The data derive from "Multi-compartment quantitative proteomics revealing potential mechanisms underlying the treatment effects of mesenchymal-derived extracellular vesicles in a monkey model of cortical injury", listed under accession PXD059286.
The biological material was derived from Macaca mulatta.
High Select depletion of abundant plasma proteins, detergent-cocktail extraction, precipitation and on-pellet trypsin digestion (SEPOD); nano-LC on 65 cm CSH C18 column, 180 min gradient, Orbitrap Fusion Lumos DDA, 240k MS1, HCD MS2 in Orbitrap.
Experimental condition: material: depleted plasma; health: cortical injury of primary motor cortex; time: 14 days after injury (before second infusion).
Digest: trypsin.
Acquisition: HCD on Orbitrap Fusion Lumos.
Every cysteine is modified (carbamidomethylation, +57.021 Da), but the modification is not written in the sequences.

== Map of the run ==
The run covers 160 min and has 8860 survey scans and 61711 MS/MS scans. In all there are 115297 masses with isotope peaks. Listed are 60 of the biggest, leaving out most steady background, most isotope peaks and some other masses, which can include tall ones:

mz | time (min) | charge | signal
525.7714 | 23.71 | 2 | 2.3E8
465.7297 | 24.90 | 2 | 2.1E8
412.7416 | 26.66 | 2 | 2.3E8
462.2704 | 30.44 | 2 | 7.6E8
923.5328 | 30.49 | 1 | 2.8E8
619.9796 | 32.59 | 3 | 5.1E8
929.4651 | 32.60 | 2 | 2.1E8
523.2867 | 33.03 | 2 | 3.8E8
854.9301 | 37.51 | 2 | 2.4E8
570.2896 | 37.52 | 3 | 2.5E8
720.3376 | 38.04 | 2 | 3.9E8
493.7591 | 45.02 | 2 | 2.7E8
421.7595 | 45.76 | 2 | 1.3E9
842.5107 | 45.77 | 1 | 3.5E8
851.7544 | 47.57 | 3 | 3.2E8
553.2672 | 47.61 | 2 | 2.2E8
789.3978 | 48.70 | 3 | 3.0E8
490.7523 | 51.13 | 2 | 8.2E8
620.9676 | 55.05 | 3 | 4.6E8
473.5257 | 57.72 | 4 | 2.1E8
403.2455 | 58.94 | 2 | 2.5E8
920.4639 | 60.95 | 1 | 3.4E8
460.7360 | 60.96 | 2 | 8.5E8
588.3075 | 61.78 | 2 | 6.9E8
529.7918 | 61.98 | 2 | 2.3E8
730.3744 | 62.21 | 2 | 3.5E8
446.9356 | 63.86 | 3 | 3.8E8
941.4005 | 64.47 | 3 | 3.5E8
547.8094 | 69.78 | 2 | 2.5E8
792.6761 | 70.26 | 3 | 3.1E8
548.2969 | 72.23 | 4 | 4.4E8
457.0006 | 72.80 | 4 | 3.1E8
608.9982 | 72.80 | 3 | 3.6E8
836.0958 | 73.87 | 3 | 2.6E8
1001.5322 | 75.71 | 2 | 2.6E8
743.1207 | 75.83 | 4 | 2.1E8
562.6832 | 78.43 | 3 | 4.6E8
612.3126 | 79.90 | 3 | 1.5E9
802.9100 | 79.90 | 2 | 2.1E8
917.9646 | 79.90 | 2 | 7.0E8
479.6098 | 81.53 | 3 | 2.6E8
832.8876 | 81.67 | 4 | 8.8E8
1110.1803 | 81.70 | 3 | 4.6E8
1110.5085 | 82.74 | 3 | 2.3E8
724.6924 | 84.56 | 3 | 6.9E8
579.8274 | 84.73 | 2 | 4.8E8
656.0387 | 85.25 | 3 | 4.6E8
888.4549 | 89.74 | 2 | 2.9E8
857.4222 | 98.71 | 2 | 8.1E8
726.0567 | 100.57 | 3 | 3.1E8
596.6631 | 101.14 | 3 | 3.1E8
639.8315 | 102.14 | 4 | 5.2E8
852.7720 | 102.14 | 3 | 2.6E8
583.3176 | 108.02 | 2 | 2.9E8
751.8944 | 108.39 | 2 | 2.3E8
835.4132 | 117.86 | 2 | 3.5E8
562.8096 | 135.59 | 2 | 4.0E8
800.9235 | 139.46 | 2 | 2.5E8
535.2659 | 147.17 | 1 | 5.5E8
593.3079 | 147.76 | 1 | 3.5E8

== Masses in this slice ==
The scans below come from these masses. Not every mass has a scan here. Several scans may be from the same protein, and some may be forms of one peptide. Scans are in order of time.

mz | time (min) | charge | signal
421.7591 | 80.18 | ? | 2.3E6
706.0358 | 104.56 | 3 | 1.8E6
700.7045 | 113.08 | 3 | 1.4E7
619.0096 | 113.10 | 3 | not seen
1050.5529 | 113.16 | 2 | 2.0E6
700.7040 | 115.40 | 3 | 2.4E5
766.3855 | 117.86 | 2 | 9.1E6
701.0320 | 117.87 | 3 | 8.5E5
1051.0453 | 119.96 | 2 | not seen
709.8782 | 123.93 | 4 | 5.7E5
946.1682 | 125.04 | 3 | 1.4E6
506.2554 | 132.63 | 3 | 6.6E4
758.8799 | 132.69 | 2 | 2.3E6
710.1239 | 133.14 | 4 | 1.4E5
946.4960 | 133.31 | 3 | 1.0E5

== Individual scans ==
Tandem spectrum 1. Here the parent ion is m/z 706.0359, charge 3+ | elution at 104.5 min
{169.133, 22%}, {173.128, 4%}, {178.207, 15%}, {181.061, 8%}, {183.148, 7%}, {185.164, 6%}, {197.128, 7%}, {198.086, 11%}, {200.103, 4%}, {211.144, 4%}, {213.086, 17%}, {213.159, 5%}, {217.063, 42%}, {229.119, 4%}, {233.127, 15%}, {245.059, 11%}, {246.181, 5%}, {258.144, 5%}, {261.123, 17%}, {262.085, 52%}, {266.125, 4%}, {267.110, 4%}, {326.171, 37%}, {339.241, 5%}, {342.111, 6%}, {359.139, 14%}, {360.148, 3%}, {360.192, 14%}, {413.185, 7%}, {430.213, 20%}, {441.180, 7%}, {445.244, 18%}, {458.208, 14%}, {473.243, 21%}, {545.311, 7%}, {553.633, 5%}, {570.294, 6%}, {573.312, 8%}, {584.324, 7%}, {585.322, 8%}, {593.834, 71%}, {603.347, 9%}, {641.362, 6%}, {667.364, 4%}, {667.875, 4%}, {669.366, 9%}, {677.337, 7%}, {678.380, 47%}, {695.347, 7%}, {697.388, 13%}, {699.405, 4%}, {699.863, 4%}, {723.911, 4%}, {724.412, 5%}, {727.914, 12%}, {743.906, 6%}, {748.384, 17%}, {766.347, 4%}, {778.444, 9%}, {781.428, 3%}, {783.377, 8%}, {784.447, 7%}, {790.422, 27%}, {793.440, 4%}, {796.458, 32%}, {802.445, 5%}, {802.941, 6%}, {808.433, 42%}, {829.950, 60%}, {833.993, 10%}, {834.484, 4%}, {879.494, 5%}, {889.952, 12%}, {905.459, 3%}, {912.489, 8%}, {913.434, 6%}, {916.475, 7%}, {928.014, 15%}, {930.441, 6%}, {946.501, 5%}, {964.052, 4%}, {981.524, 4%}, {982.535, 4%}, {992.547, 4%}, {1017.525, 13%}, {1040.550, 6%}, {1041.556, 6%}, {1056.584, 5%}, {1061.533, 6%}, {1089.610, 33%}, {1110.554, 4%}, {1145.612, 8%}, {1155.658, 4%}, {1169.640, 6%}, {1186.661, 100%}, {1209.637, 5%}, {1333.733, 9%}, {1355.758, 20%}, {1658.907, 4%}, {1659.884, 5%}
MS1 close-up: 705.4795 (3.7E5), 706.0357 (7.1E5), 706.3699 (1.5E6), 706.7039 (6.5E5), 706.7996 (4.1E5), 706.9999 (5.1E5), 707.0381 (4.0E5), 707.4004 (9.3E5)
Best hit: M(+15.99)NPVPDLFPPNFKSQLQK
Confidence in the match: 0.99
Alternative assignments: none found
Protein: Fibrinogen alpha chain (FGA, F6UZ60)
Peak annotations: y5 603.347, y8 992.547, y9 1089.610, y9++ 545.311, y10 1186.661, y10++ 593.834, y11 1333.733, y11++ 667.364, y12++ 723.911, y13++ 781.428, y14 1658.907, y14++ 829.950, y15++ 879.494, y16++ 928.014, b2 262.085, b3 359.139, b4 458.208, b7 783.377, b8 930.441, y2-NH3 258.144, y10-NH3 1169.640, y10-NH3++ 585.322, b2-CH4SO 198.086, b2-NH3 245.059, b3-NH3 342.111, b4-NH3 441.180, b7-NH3 766.347, b13-H2O++ 748.384, a4 430.213, internal-PDL 326.171, internal-PDLF 473.243, internal-PDLFP 570.294, internal-PPNFK 584.324, internal-PVPDLF 669.366, y12++ isotope 724.412
Likely co-fragmented peptide: HQQTVTIPPKSSLSVPYVIVPLKTGQQEVEVK (5+, m/z 706.80): y2 246.181, b2 266.125, b6 695.347, b7 808.433, y8 916.475, y9 1017.525, y10 1145.612, y12 1355.758

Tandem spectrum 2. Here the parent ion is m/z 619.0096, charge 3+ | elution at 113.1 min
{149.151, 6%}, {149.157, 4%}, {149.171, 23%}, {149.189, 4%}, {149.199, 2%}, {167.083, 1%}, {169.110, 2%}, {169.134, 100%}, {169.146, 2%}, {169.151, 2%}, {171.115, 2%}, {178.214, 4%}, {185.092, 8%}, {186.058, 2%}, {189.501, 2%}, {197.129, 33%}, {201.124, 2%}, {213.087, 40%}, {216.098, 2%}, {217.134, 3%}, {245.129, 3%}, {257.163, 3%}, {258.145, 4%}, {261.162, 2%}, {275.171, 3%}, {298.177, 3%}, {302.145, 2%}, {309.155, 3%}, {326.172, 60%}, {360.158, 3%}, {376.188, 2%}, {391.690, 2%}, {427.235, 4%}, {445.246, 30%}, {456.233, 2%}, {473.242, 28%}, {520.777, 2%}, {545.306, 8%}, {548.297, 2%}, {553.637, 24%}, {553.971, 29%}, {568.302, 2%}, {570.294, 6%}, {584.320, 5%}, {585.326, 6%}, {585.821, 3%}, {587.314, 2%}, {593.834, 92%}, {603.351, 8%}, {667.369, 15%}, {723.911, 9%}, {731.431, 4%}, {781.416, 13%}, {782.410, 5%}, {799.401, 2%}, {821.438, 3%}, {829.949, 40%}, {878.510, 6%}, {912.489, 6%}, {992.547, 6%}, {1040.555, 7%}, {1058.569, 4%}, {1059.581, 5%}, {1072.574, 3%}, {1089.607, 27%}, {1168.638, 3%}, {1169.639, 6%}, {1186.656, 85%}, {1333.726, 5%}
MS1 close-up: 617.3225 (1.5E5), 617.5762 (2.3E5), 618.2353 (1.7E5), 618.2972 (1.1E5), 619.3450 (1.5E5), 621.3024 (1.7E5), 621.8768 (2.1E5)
Relative to scan 1, this peptide measures about 261.08 Da lighter. The peaks in common include scan 1's y9++, y10, y10++, y11, y11++, y12++, y13++ and y14++. Shifted by that mass: that scan's b4 to 197.129 (b2 here).
Best hit: PVPDLFPPNFKSQLQK
Confidence in the match: 0.98
Alternative assignments: none found
Protein: Fibrinogen alpha chain (FGA, F6UZ60)
Peak annotations: y2 275.171, y5 603.351, y6 731.431, y7 878.510, y8 992.547, y9 1089.607, y9++ 545.306, y10 1186.656, y10++ 593.834, y11 1333.726, y11++ 667.369, y12++ 723.911, y13++ 781.416, y14++ 829.949, y14+++ 553.637, b2 197.129, y2-H2O 257.163, y2-NH3 258.145, y9-NH3 1072.574, y10-H2O 1168.638, y10-NH3 1169.639, y14-NH3++ 821.438, b14-NH3++ 782.410, a2 169.134, internal-PD-CO 185.092, internal-PD 213.087, internal-SQ 216.098, internal-FP-CO 217.134, internal-FP 245.129, internal-LF 261.162, internal-PPN 309.155, internal-PDL 326.172, internal-DLF 376.188, internal-PDLF 473.242, internal-PDLFP 570.294, internal-PPNFK 584.320, y14+++ isotope 553.971

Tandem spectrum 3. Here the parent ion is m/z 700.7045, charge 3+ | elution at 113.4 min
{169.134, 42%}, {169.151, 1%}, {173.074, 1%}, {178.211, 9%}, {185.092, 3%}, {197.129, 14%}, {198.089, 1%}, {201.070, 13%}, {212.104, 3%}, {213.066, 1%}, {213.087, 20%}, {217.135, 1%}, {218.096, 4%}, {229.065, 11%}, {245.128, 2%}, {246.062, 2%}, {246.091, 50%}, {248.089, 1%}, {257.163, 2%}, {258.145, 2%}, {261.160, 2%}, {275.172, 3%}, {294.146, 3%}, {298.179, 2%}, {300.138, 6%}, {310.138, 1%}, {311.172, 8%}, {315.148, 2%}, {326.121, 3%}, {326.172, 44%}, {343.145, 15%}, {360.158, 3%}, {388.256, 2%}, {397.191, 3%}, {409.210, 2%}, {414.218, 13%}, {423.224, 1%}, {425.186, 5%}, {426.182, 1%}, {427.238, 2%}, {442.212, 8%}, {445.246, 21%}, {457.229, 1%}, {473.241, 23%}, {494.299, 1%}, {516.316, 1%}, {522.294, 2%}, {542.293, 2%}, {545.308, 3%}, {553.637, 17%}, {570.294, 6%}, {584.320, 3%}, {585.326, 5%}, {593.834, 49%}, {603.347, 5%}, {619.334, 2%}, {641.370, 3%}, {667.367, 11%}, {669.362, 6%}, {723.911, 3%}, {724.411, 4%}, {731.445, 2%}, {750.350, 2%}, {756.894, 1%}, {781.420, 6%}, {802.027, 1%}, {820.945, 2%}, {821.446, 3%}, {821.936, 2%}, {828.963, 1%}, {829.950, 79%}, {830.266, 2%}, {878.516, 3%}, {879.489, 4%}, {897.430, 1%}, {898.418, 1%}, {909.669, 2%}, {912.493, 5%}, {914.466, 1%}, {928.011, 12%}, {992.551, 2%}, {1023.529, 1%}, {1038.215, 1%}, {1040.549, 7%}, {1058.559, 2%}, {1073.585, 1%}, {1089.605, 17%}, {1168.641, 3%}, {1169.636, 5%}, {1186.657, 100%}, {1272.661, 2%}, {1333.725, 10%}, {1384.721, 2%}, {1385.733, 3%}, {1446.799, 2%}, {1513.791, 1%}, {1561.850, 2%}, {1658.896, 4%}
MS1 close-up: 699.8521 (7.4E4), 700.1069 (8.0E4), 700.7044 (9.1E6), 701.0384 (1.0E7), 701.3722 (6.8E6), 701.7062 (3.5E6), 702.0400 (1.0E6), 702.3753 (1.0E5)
Compared with scan 1, this peptide measures about 15.99 Da lighter. Recurring here: that scan's y11, y11++, y12++, y13++, y14, y14++, y15++ and y16++. Moved by the same mass: scan 1's b2 to 246.091, b3 to 343.145, b4 to 442.212.
Best hit: MNPVPDLFPPNFKSQLQK
Confidence in the match: 0.99
Alternative assignments: none found
Protein: Fibrinogen alpha chain (FGA, F6UZ60)
Peak annotations: y2 275.172, y3 388.256, y4 516.316, y5 603.347, y6 731.445, y7 878.516, y8 992.551, y9 1089.605, y9++ 545.308, y10 1186.657, y10++ 593.834, y11 1333.725, y11++ 667.367, y12 1446.799, y12++ 723.911, y13 1561.850, y13++ 781.420, y14 1658.896, y14++ 829.950, y15++ 879.489, y16++ 928.011, b2 246.091, b3 343.145, b4 442.212, y2-H2O 257.163, y2-NH3 258.145, y10-H2O 1168.641, y10-NH3 1169.636, y14-H2O++ 820.945, y14-NH3++ 821.446, b2-NH3 229.065, b3-NH3 326.121, b4-NH3 425.186, b7-NH3 750.350, a2 218.096, a3 315.148, a4 414.218, internal-PV-CO 169.134, internal-PD-CO 185.092, internal-PV 197.129, internal-NP 212.104, internal-PD 213.087, internal-FP-CO 217.135, internal-FP 245.128, internal-LF 261.160, internal-NPV 311.172, internal-PDL 326.172, internal-PVPD 409.210, internal-PDLF 473.241, internal-PVPDL 522.294, internal-PDLFP 570.294, internal-PPNFK 584.320, internal-PVPDLF 669.362, y12++ isotope 724.411

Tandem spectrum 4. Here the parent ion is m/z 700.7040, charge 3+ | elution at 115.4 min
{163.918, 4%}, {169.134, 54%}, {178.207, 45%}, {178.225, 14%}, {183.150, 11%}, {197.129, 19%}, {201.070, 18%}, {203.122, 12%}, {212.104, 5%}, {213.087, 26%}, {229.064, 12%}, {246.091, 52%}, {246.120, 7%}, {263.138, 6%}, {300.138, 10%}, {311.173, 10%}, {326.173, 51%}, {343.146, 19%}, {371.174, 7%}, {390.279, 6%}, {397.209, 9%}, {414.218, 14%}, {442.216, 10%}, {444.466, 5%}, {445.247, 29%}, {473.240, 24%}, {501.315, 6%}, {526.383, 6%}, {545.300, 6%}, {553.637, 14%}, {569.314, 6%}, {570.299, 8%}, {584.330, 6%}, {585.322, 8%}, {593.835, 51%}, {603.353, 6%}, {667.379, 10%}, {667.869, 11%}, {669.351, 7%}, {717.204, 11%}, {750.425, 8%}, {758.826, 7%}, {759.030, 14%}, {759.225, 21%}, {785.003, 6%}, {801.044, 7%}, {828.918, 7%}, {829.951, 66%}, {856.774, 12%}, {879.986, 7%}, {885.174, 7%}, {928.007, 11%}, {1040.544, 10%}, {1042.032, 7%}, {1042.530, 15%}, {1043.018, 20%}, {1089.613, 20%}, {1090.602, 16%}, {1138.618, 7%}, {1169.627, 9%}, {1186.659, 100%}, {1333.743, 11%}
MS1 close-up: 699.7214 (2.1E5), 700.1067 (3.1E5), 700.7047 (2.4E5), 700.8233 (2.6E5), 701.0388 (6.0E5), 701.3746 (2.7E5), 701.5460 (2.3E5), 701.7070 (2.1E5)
The same precursor as scan 3, but 2 min later. Recurring here: scan 3's y9, y9++, y10, y10++, y11, y11++, y14++ and y16++.
Best hit: MNPVPDLFPPNFKSQLQK
Confidence in the match: 0.90
Alternative assignments: none found
Protein: Fibrinogen alpha chain (FGA, F6UZ60)
Peak annotations: y5 603.353, y9 1089.613, y9++ 545.300, y10 1186.659, y10++ 593.835, y11 1333.743, y11++ 667.379, y14++ 829.951, y16++ 928.007, b2 246.091, b3 343.146, b4 442.216, y10-NH3 1169.627, y10-NH3++ 585.322, b2-NH3 229.064, a4 414.218, internal-NPV 311.173, internal-PDL 326.173, internal-PDLF 473.240, internal-PDLFP 570.299

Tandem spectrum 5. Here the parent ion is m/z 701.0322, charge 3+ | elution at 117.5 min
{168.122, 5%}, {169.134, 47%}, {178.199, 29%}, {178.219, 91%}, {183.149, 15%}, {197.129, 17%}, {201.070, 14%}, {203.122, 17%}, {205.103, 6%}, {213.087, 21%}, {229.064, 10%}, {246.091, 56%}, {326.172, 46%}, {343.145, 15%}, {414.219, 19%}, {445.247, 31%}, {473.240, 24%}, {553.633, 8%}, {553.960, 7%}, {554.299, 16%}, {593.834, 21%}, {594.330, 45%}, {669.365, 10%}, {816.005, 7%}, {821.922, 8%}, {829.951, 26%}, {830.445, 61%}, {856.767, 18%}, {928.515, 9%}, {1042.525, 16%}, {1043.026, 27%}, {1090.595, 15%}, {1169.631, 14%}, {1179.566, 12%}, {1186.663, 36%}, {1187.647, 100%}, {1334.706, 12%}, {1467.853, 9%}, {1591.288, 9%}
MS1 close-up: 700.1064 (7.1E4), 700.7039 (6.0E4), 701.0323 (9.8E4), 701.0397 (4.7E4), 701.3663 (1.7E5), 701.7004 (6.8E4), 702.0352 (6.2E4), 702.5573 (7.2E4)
Compared with scan 3, the neutral mass is about 0.98 Da heavier. Recurring here: that scan's b2 and b3. Moved by the same mass, divided by the ion's charge: scan 3's y9 to 1090.595, y10 to 1187.647, y10++ to 594.330, y11 to 1334.706, y14++ to 830.445.
Best hit: MNPVPDLFPPN(+0.98)FKSQLQK
Confidence in the match: 0.60
Alternative assignments: MNPVPDLFPPNFKSQLQ(+0.98)K (prob. 0.15); MNPVPDLFPPNFKSQ(+0.98)LQK (prob. 0.10); none of these (prob. 0.15)
Localization is not certain.
Protein: Fibrinogen alpha chain (FGA, F6UZ60)
Peak annotations under the best match: y9 1090.595, y10 1187.647, y10++ 594.330, y11 1334.706, y14++ 830.445, b2 246.091, b3 343.145, y10-H2O 1169.631, b2-NH3 229.064, internal-PDL 326.172, internal-PDLF 473.240, internal-PVPDLF 669.365

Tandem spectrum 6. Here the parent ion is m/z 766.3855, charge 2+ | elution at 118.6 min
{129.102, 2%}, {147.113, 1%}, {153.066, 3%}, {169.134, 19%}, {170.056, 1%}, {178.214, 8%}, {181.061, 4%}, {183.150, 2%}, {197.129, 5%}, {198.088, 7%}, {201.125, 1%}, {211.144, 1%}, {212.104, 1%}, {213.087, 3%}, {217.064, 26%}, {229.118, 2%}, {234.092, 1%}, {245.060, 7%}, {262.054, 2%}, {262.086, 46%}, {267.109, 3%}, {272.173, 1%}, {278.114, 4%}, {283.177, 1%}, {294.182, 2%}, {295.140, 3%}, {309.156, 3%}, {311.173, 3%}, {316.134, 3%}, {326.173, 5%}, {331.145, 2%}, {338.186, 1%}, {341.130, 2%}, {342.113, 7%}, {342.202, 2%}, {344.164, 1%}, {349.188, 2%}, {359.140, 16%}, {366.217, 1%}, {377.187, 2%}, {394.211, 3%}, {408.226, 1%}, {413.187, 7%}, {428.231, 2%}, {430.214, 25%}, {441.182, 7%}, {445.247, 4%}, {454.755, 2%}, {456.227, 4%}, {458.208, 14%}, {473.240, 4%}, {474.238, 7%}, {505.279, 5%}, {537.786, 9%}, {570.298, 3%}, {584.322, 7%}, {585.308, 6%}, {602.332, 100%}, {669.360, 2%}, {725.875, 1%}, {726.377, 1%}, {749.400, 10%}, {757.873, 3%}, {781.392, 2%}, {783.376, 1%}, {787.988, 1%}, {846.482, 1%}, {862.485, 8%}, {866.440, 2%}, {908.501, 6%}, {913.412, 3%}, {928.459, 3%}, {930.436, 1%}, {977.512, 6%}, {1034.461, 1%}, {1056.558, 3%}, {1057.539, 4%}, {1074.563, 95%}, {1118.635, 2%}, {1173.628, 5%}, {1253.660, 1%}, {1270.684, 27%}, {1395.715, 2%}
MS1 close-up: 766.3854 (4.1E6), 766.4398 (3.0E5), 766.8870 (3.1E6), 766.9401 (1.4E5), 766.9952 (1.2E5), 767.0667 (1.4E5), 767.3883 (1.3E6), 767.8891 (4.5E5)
Against scan 1, the neutral mass is about 584.33 Da lighter. Shared peaks include scan 1's b2, b3, b4, b7 and b8. Shifted by that mass: scan 1's y8 to 408.226 (y3 here), y9 to 505.279 (y4 here), y10 to 602.332 (y5 here), y11 to 749.400 (y6 here), y14 to 1074.563 (y9 here).
Best hit: M(+15.99)NPVPDLFPPNFK
Confidence in the match: 0.99
Alternative assignments: none found
Protein: Fibrinogen alpha chain (FGA, F6UZ60)
Peak annotations: y1 147.113, y2 294.182, y3 408.226, y4 505.279, y5 602.332, y6 749.400, y7 862.485, y8 977.512, y9 1074.563, y9++ 537.786, y10 1173.628, y11 1270.684, b2 262.086, b3 359.140, b4 458.208, b7 783.376, b8 930.436, y1-H2O 129.102, y5-NH3 585.308, y9-H2O 1056.558, y9-NH3 1057.539, y11-NH3 1253.660, b2-CH4SO 198.088, b2-NH3 245.060, b3-CH4SO 295.140, b3-H2O 341.130, b3-NH3 342.113, b4-CH4SO 394.211, b4-NH3 441.182, b8-CH4SO 866.440, b8-NH3 913.412, a2 234.092, a3 331.145, a4 430.214, prec-NH3++ 757.873, internal-PV-CO 169.134, internal-PV 197.129, internal-DL-CO 201.125, internal-NP 212.104, internal-PD 213.087, internal-DL 229.118, internal-PPN 309.156, internal-NPV 311.173, internal-PDL 326.173, internal-FPPN 456.227, internal-PDLF 473.240, internal-PDLFP 570.298, internal-PVPDLF 669.360

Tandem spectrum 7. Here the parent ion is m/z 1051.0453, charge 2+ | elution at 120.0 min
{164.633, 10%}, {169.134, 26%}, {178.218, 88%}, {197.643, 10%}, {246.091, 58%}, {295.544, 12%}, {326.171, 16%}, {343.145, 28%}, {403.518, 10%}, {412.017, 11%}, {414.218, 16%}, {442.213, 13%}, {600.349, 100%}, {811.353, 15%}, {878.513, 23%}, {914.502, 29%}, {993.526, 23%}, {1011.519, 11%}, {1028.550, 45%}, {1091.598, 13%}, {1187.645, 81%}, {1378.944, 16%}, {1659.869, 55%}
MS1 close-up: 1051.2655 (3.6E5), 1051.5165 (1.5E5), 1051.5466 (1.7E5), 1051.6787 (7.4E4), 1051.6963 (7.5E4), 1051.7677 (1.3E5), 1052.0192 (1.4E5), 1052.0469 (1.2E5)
Against scan 3, the neutral mass is about 0.98 Da heavier. Recurring here: scan 3's b2, b3, b4 and y7. Shifted by that mass: scan 3's y10 to 1187.645, y14 to 1659.869.
Best hit: MNPVPDLFPPN(+0.98)FKSQLQK
Confidence in the match: 0.85
Alternative assignments: none of these (prob. 0.15)
Protein: Fibrinogen alpha chain (FGA, F6UZ60)
Peak annotations: y7 878.513, y10 1187.645, y14 1659.869, b2 246.091, b3 343.145, b4 442.213, a4 414.218, internal-PDL 326.171

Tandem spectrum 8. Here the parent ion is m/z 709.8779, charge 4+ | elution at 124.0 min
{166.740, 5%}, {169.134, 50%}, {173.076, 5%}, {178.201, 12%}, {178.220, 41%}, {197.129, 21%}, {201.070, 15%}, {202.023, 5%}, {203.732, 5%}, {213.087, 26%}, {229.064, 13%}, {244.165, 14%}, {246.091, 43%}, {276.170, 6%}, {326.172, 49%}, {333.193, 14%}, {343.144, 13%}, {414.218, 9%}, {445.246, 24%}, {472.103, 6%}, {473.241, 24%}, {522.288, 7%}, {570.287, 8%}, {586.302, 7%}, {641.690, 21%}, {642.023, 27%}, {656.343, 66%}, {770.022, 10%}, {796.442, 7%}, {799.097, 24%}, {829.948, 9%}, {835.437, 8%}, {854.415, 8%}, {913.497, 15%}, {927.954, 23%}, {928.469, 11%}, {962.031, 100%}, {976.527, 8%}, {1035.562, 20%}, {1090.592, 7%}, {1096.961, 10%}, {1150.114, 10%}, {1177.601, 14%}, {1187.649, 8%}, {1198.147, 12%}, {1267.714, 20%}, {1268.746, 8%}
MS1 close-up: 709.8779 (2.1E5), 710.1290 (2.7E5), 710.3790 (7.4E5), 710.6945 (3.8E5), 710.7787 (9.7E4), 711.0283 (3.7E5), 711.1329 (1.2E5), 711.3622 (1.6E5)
Relative to scan 3, this peptide measures about 736.39 Da heavier. The peaks in common include that scan's b2 and b3. Shifted by that mass, divided by the ion's charge: scan 3's y9++ to 913.497 (y15++ here), y10++ to 962.031 (y16++ here), y11++ to 1035.562 (y17++ here), y14++ to 1198.147 (y20++ here).
Best hit: MNPVPDLFPPNFKSQLQKVPPEWK
Confidence in the match: 0.90
Alternative assignments: none found
Protein: Fibrinogen alpha chain (FGA, F6UZ60)
Peak annotations: y2 333.193, y5 656.343, y15++ 913.497, y16++ 962.031, y16+++ 641.690, y17++ 1035.562, y20++ 1198.147, y20+++ 799.097, b2 246.091, b3 343.144, b22+++ 835.437, b2-NH3 229.064, internal-PV-CO 169.134, internal-PV 197.129, internal-PD 213.087, internal-FK 276.170, internal-PDL 326.172, internal-PDLF 473.241, y16+++ isotope 642.023

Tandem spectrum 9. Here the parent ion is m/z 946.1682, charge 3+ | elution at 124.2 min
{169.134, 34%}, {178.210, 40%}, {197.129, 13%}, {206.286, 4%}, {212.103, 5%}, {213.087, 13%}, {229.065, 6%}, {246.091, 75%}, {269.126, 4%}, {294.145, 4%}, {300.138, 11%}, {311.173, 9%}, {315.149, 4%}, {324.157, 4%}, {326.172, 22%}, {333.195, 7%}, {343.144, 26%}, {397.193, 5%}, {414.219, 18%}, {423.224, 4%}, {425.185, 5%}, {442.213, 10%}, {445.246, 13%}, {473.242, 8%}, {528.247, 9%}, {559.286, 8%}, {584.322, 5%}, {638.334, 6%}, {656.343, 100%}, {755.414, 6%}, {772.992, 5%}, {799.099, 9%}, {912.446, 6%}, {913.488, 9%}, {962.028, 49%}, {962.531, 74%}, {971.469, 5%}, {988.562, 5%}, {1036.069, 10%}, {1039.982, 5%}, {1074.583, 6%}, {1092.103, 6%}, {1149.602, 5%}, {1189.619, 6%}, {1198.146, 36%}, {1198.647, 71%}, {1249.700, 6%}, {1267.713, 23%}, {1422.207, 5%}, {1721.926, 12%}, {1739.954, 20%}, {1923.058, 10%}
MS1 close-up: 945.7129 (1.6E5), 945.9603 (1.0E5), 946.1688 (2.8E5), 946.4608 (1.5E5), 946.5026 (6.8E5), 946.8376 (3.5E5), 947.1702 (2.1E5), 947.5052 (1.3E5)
The same neutral mass as scan 8, at another charge and at about the same time. The peaks in common include scan 8's b2, b3, y2, y5, y15++, y16++ and y20++.
Best hit: MNPVPDLFPPNFKSQLQKVPPEWK
Confidence in the match: 0.90
Alternative assignments: none found
Protein: Fibrinogen alpha chain (FGA, F6UZ60)
Peak annotations: y2 333.195, y4 559.286, y5 656.343, y6 755.414, y15++ 913.488, y16 1923.058, y16++ 962.028, y18++ 1092.103, y19++ 1149.602, y20++ 1198.146, b2 246.091, b3 343.144, b4 442.213, y5-H2O 638.334, y20-NH3++ 1189.619, b2-NH3 229.065, b4-NH3 425.185, a3 315.149, a4 414.219, internal-PV-CO 169.134, internal-PV 197.129, internal-NP 212.103, internal-PD 213.087, internal-NPV 311.173, internal-PPE 324.157, internal-PDL 326.172, internal-VPPE 423.224, internal-PDLF 473.242, internal-PPNFK 584.322, y16++ isotope 962.531, y20++ isotope 1198.647

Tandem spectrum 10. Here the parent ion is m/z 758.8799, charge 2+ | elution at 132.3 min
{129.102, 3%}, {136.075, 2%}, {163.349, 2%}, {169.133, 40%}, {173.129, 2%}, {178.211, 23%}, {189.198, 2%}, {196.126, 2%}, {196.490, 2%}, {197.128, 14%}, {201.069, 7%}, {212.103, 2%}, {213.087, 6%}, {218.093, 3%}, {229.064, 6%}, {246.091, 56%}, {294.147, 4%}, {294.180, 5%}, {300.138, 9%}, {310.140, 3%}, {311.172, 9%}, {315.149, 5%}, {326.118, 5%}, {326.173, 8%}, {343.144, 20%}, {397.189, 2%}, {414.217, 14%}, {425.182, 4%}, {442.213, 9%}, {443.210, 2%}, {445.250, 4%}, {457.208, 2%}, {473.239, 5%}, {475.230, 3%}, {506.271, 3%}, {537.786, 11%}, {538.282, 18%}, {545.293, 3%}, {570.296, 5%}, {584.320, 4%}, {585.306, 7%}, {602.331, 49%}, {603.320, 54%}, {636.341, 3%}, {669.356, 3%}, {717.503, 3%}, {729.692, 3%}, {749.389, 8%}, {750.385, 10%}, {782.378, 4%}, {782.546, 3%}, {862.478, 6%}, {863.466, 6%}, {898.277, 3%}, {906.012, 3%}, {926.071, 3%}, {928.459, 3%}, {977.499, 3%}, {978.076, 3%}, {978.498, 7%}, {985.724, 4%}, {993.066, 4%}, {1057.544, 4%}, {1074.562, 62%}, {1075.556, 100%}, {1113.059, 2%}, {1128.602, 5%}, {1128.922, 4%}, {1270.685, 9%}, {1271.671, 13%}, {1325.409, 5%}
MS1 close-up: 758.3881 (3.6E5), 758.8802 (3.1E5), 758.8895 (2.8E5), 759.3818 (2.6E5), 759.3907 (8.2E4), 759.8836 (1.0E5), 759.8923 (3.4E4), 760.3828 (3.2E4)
Compared with scan 7, this peptide measures about 584.33 Da lighter. Recurring here: that scan's b2, b3 and b4. Moved by the same mass: that scan's y7 to 294.180 (y2 here), y10 to 603.320 (y5 here), y14 to 1075.556 (y9 here).
Best hit: MNPVPDLFPPN(+0.98)FK
Confidence in the match: 0.85
Alternative assignments: none of these (prob. 0.15)
Protein: Fibrinogen alpha chain (FGA, F6UZ60)
Peak annotations: y2 294.180, y5 603.320, y6 750.385, y7 863.466, y8 978.498, y9 1075.556, y9++ 538.282, y11 1271.671, y11++ 636.341, b2 246.091, b3 343.144, b4 442.213, y1-H2O 129.102, y9-H2O 1057.544, b2-NH3 229.064, b3-NH3 326.118, b4-NH3 425.182, a2 218.093, a3 315.149, a4 414.217, internal-PV-CO 169.133, internal-PV 197.128, internal-NP 212.103, internal-PD 213.087, internal-PPN(+0.98) 310.140, internal-NPV 311.172, internal-PDL 326.173, internal-FPPN(+0.98) 457.208, internal-PDLF 473.239, internal-PDLFP 570.296

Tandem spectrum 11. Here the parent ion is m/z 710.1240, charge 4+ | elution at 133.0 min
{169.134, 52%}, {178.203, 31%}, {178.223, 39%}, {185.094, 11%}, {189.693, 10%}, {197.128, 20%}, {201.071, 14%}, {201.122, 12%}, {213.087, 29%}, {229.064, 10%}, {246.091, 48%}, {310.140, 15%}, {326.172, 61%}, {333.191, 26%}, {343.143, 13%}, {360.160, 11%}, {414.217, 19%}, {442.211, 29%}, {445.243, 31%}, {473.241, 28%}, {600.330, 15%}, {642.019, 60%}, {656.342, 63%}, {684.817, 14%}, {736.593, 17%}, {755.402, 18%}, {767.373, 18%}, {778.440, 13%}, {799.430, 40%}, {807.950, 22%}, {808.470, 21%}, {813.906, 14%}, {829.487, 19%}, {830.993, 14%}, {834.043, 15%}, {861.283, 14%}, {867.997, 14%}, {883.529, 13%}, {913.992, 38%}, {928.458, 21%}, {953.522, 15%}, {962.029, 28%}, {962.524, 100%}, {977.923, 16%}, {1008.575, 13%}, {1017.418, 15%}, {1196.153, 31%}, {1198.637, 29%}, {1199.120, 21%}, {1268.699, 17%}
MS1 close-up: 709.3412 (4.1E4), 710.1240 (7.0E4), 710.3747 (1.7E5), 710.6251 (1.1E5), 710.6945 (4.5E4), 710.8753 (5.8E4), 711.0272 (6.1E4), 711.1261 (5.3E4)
Against scan 9, the neutral mass is about 0.98 Da heavier. Recurring here: scan 9's b2, b3, b4, y2, y5 and y6. Moved by the same mass, divided by the ion's charge: scan 9's y15++ to 913.992, y16++ to 962.524, y20++ to 1198.637.
Best hit: MNPVPDLFPPN(+0.98)FKSQLQKVPPEWK
Confidence in the match: 0.80
Alternative assignments: none of these (prob. 0.20)
Protein: Fibrinogen alpha chain (FGA, F6UZ60), if the peptide is right
Peak annotations: y2 333.191, y5 656.342, y6 755.402, y13++ 807.950, y15++ 913.992, y16++ 962.524, y16+++ 642.019, y20++ 1198.637, y20+++ 799.430, b2 246.091, b3 343.143, b4 442.211, b7 767.373, y16-H2O++ 953.522, b2-NH3 229.064, a4 414.217, internal-PV-CO 169.134, internal-PD-CO 185.094, internal-PV 197.128, internal-PD 213.087, internal-PPN(+0.98) 310.140, internal-PDL 326.172, internal-PDLF 473.241

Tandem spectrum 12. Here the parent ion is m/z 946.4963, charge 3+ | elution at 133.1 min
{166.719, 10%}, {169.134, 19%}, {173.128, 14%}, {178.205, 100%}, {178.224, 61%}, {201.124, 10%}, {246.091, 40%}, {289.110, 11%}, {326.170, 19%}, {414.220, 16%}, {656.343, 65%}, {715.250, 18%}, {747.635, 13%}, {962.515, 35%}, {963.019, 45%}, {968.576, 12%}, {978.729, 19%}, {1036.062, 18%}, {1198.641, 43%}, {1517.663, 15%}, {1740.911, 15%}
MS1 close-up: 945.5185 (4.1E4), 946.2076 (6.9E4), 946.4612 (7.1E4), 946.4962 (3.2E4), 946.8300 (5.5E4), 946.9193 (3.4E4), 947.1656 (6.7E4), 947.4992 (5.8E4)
Best hit: MNPVPDLFPPN(+0.98)FKSQLQKVPPEWK
Confidence in the match: 0.40
Alternative assignments: MNPVPDLFPPNFKSQLQ(+0.98)KVPPEWK (prob. 0.05); MNPVPDLFPPNFKSQ(+0.98)LQKVPPEWK (prob. 0.05); none of these (prob. 0.50)
Localization is not certain.
Protein: Fibrinogen alpha chain (FGA, F6UZ60), if the peptide is right
Peak annotations under the best match: y5 656.343, y16++ 962.515, y17++ 1036.062, y20++ 1198.641, b2 246.091, internal-PDL 326.170, y16++ isotope 963.019

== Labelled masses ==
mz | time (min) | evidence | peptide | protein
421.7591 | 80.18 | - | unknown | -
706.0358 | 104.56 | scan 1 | M(+15.99)NPVPDLFPPNFKSQLQK | FGA
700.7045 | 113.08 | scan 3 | MNPVPDLFPPNFKSQLQK | FGA
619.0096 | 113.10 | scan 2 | PVPDLFPPNFKSQLQK | FGA
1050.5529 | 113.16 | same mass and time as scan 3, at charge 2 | MNPVPDLFPPNFKSQLQK | FGA
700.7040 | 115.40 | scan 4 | MNPVPDLFPPNFKSQLQK | FGA
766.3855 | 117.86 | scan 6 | M(+15.99)NPVPDLFPPNFK | FGA
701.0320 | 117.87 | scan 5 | MNPVPDLFPPN(+0.98)FKSQLQK (site uncertain) | FGA
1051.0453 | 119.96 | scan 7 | MNPVPDLFPPN(+0.98)FKSQLQK | FGA
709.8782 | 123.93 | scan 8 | MNPVPDLFPPNFKSQLQKVPPEWK | FGA
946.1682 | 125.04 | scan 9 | MNPVPDLFPPNFKSQLQKVPPEWK | FGA
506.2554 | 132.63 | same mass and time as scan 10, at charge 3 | MNPVPDLFPPN(+0.98)FK | FGA
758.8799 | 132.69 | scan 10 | MNPVPDLFPPN(+0.98)FK | FGA
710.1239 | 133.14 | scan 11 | MNPVPDLFPPN(+0.98)FKSQLQKVPPEWK (uncertain) | FGA, if the peptide is right
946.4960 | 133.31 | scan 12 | MNPVPDLFPPN(+0.98)FKSQLQKVPPEWK (only a guess) | FGA, if the peptide is right

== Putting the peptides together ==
- Scans 1, 2, 3, 4, 5, 6, 7, 8, 9 and 10: 4 peptides of Fibrinogen alpha chain (FGA, F6UZ60). These scans cover residues 253-276 of its 928 residues. Scans 11 and 12 may belong here too.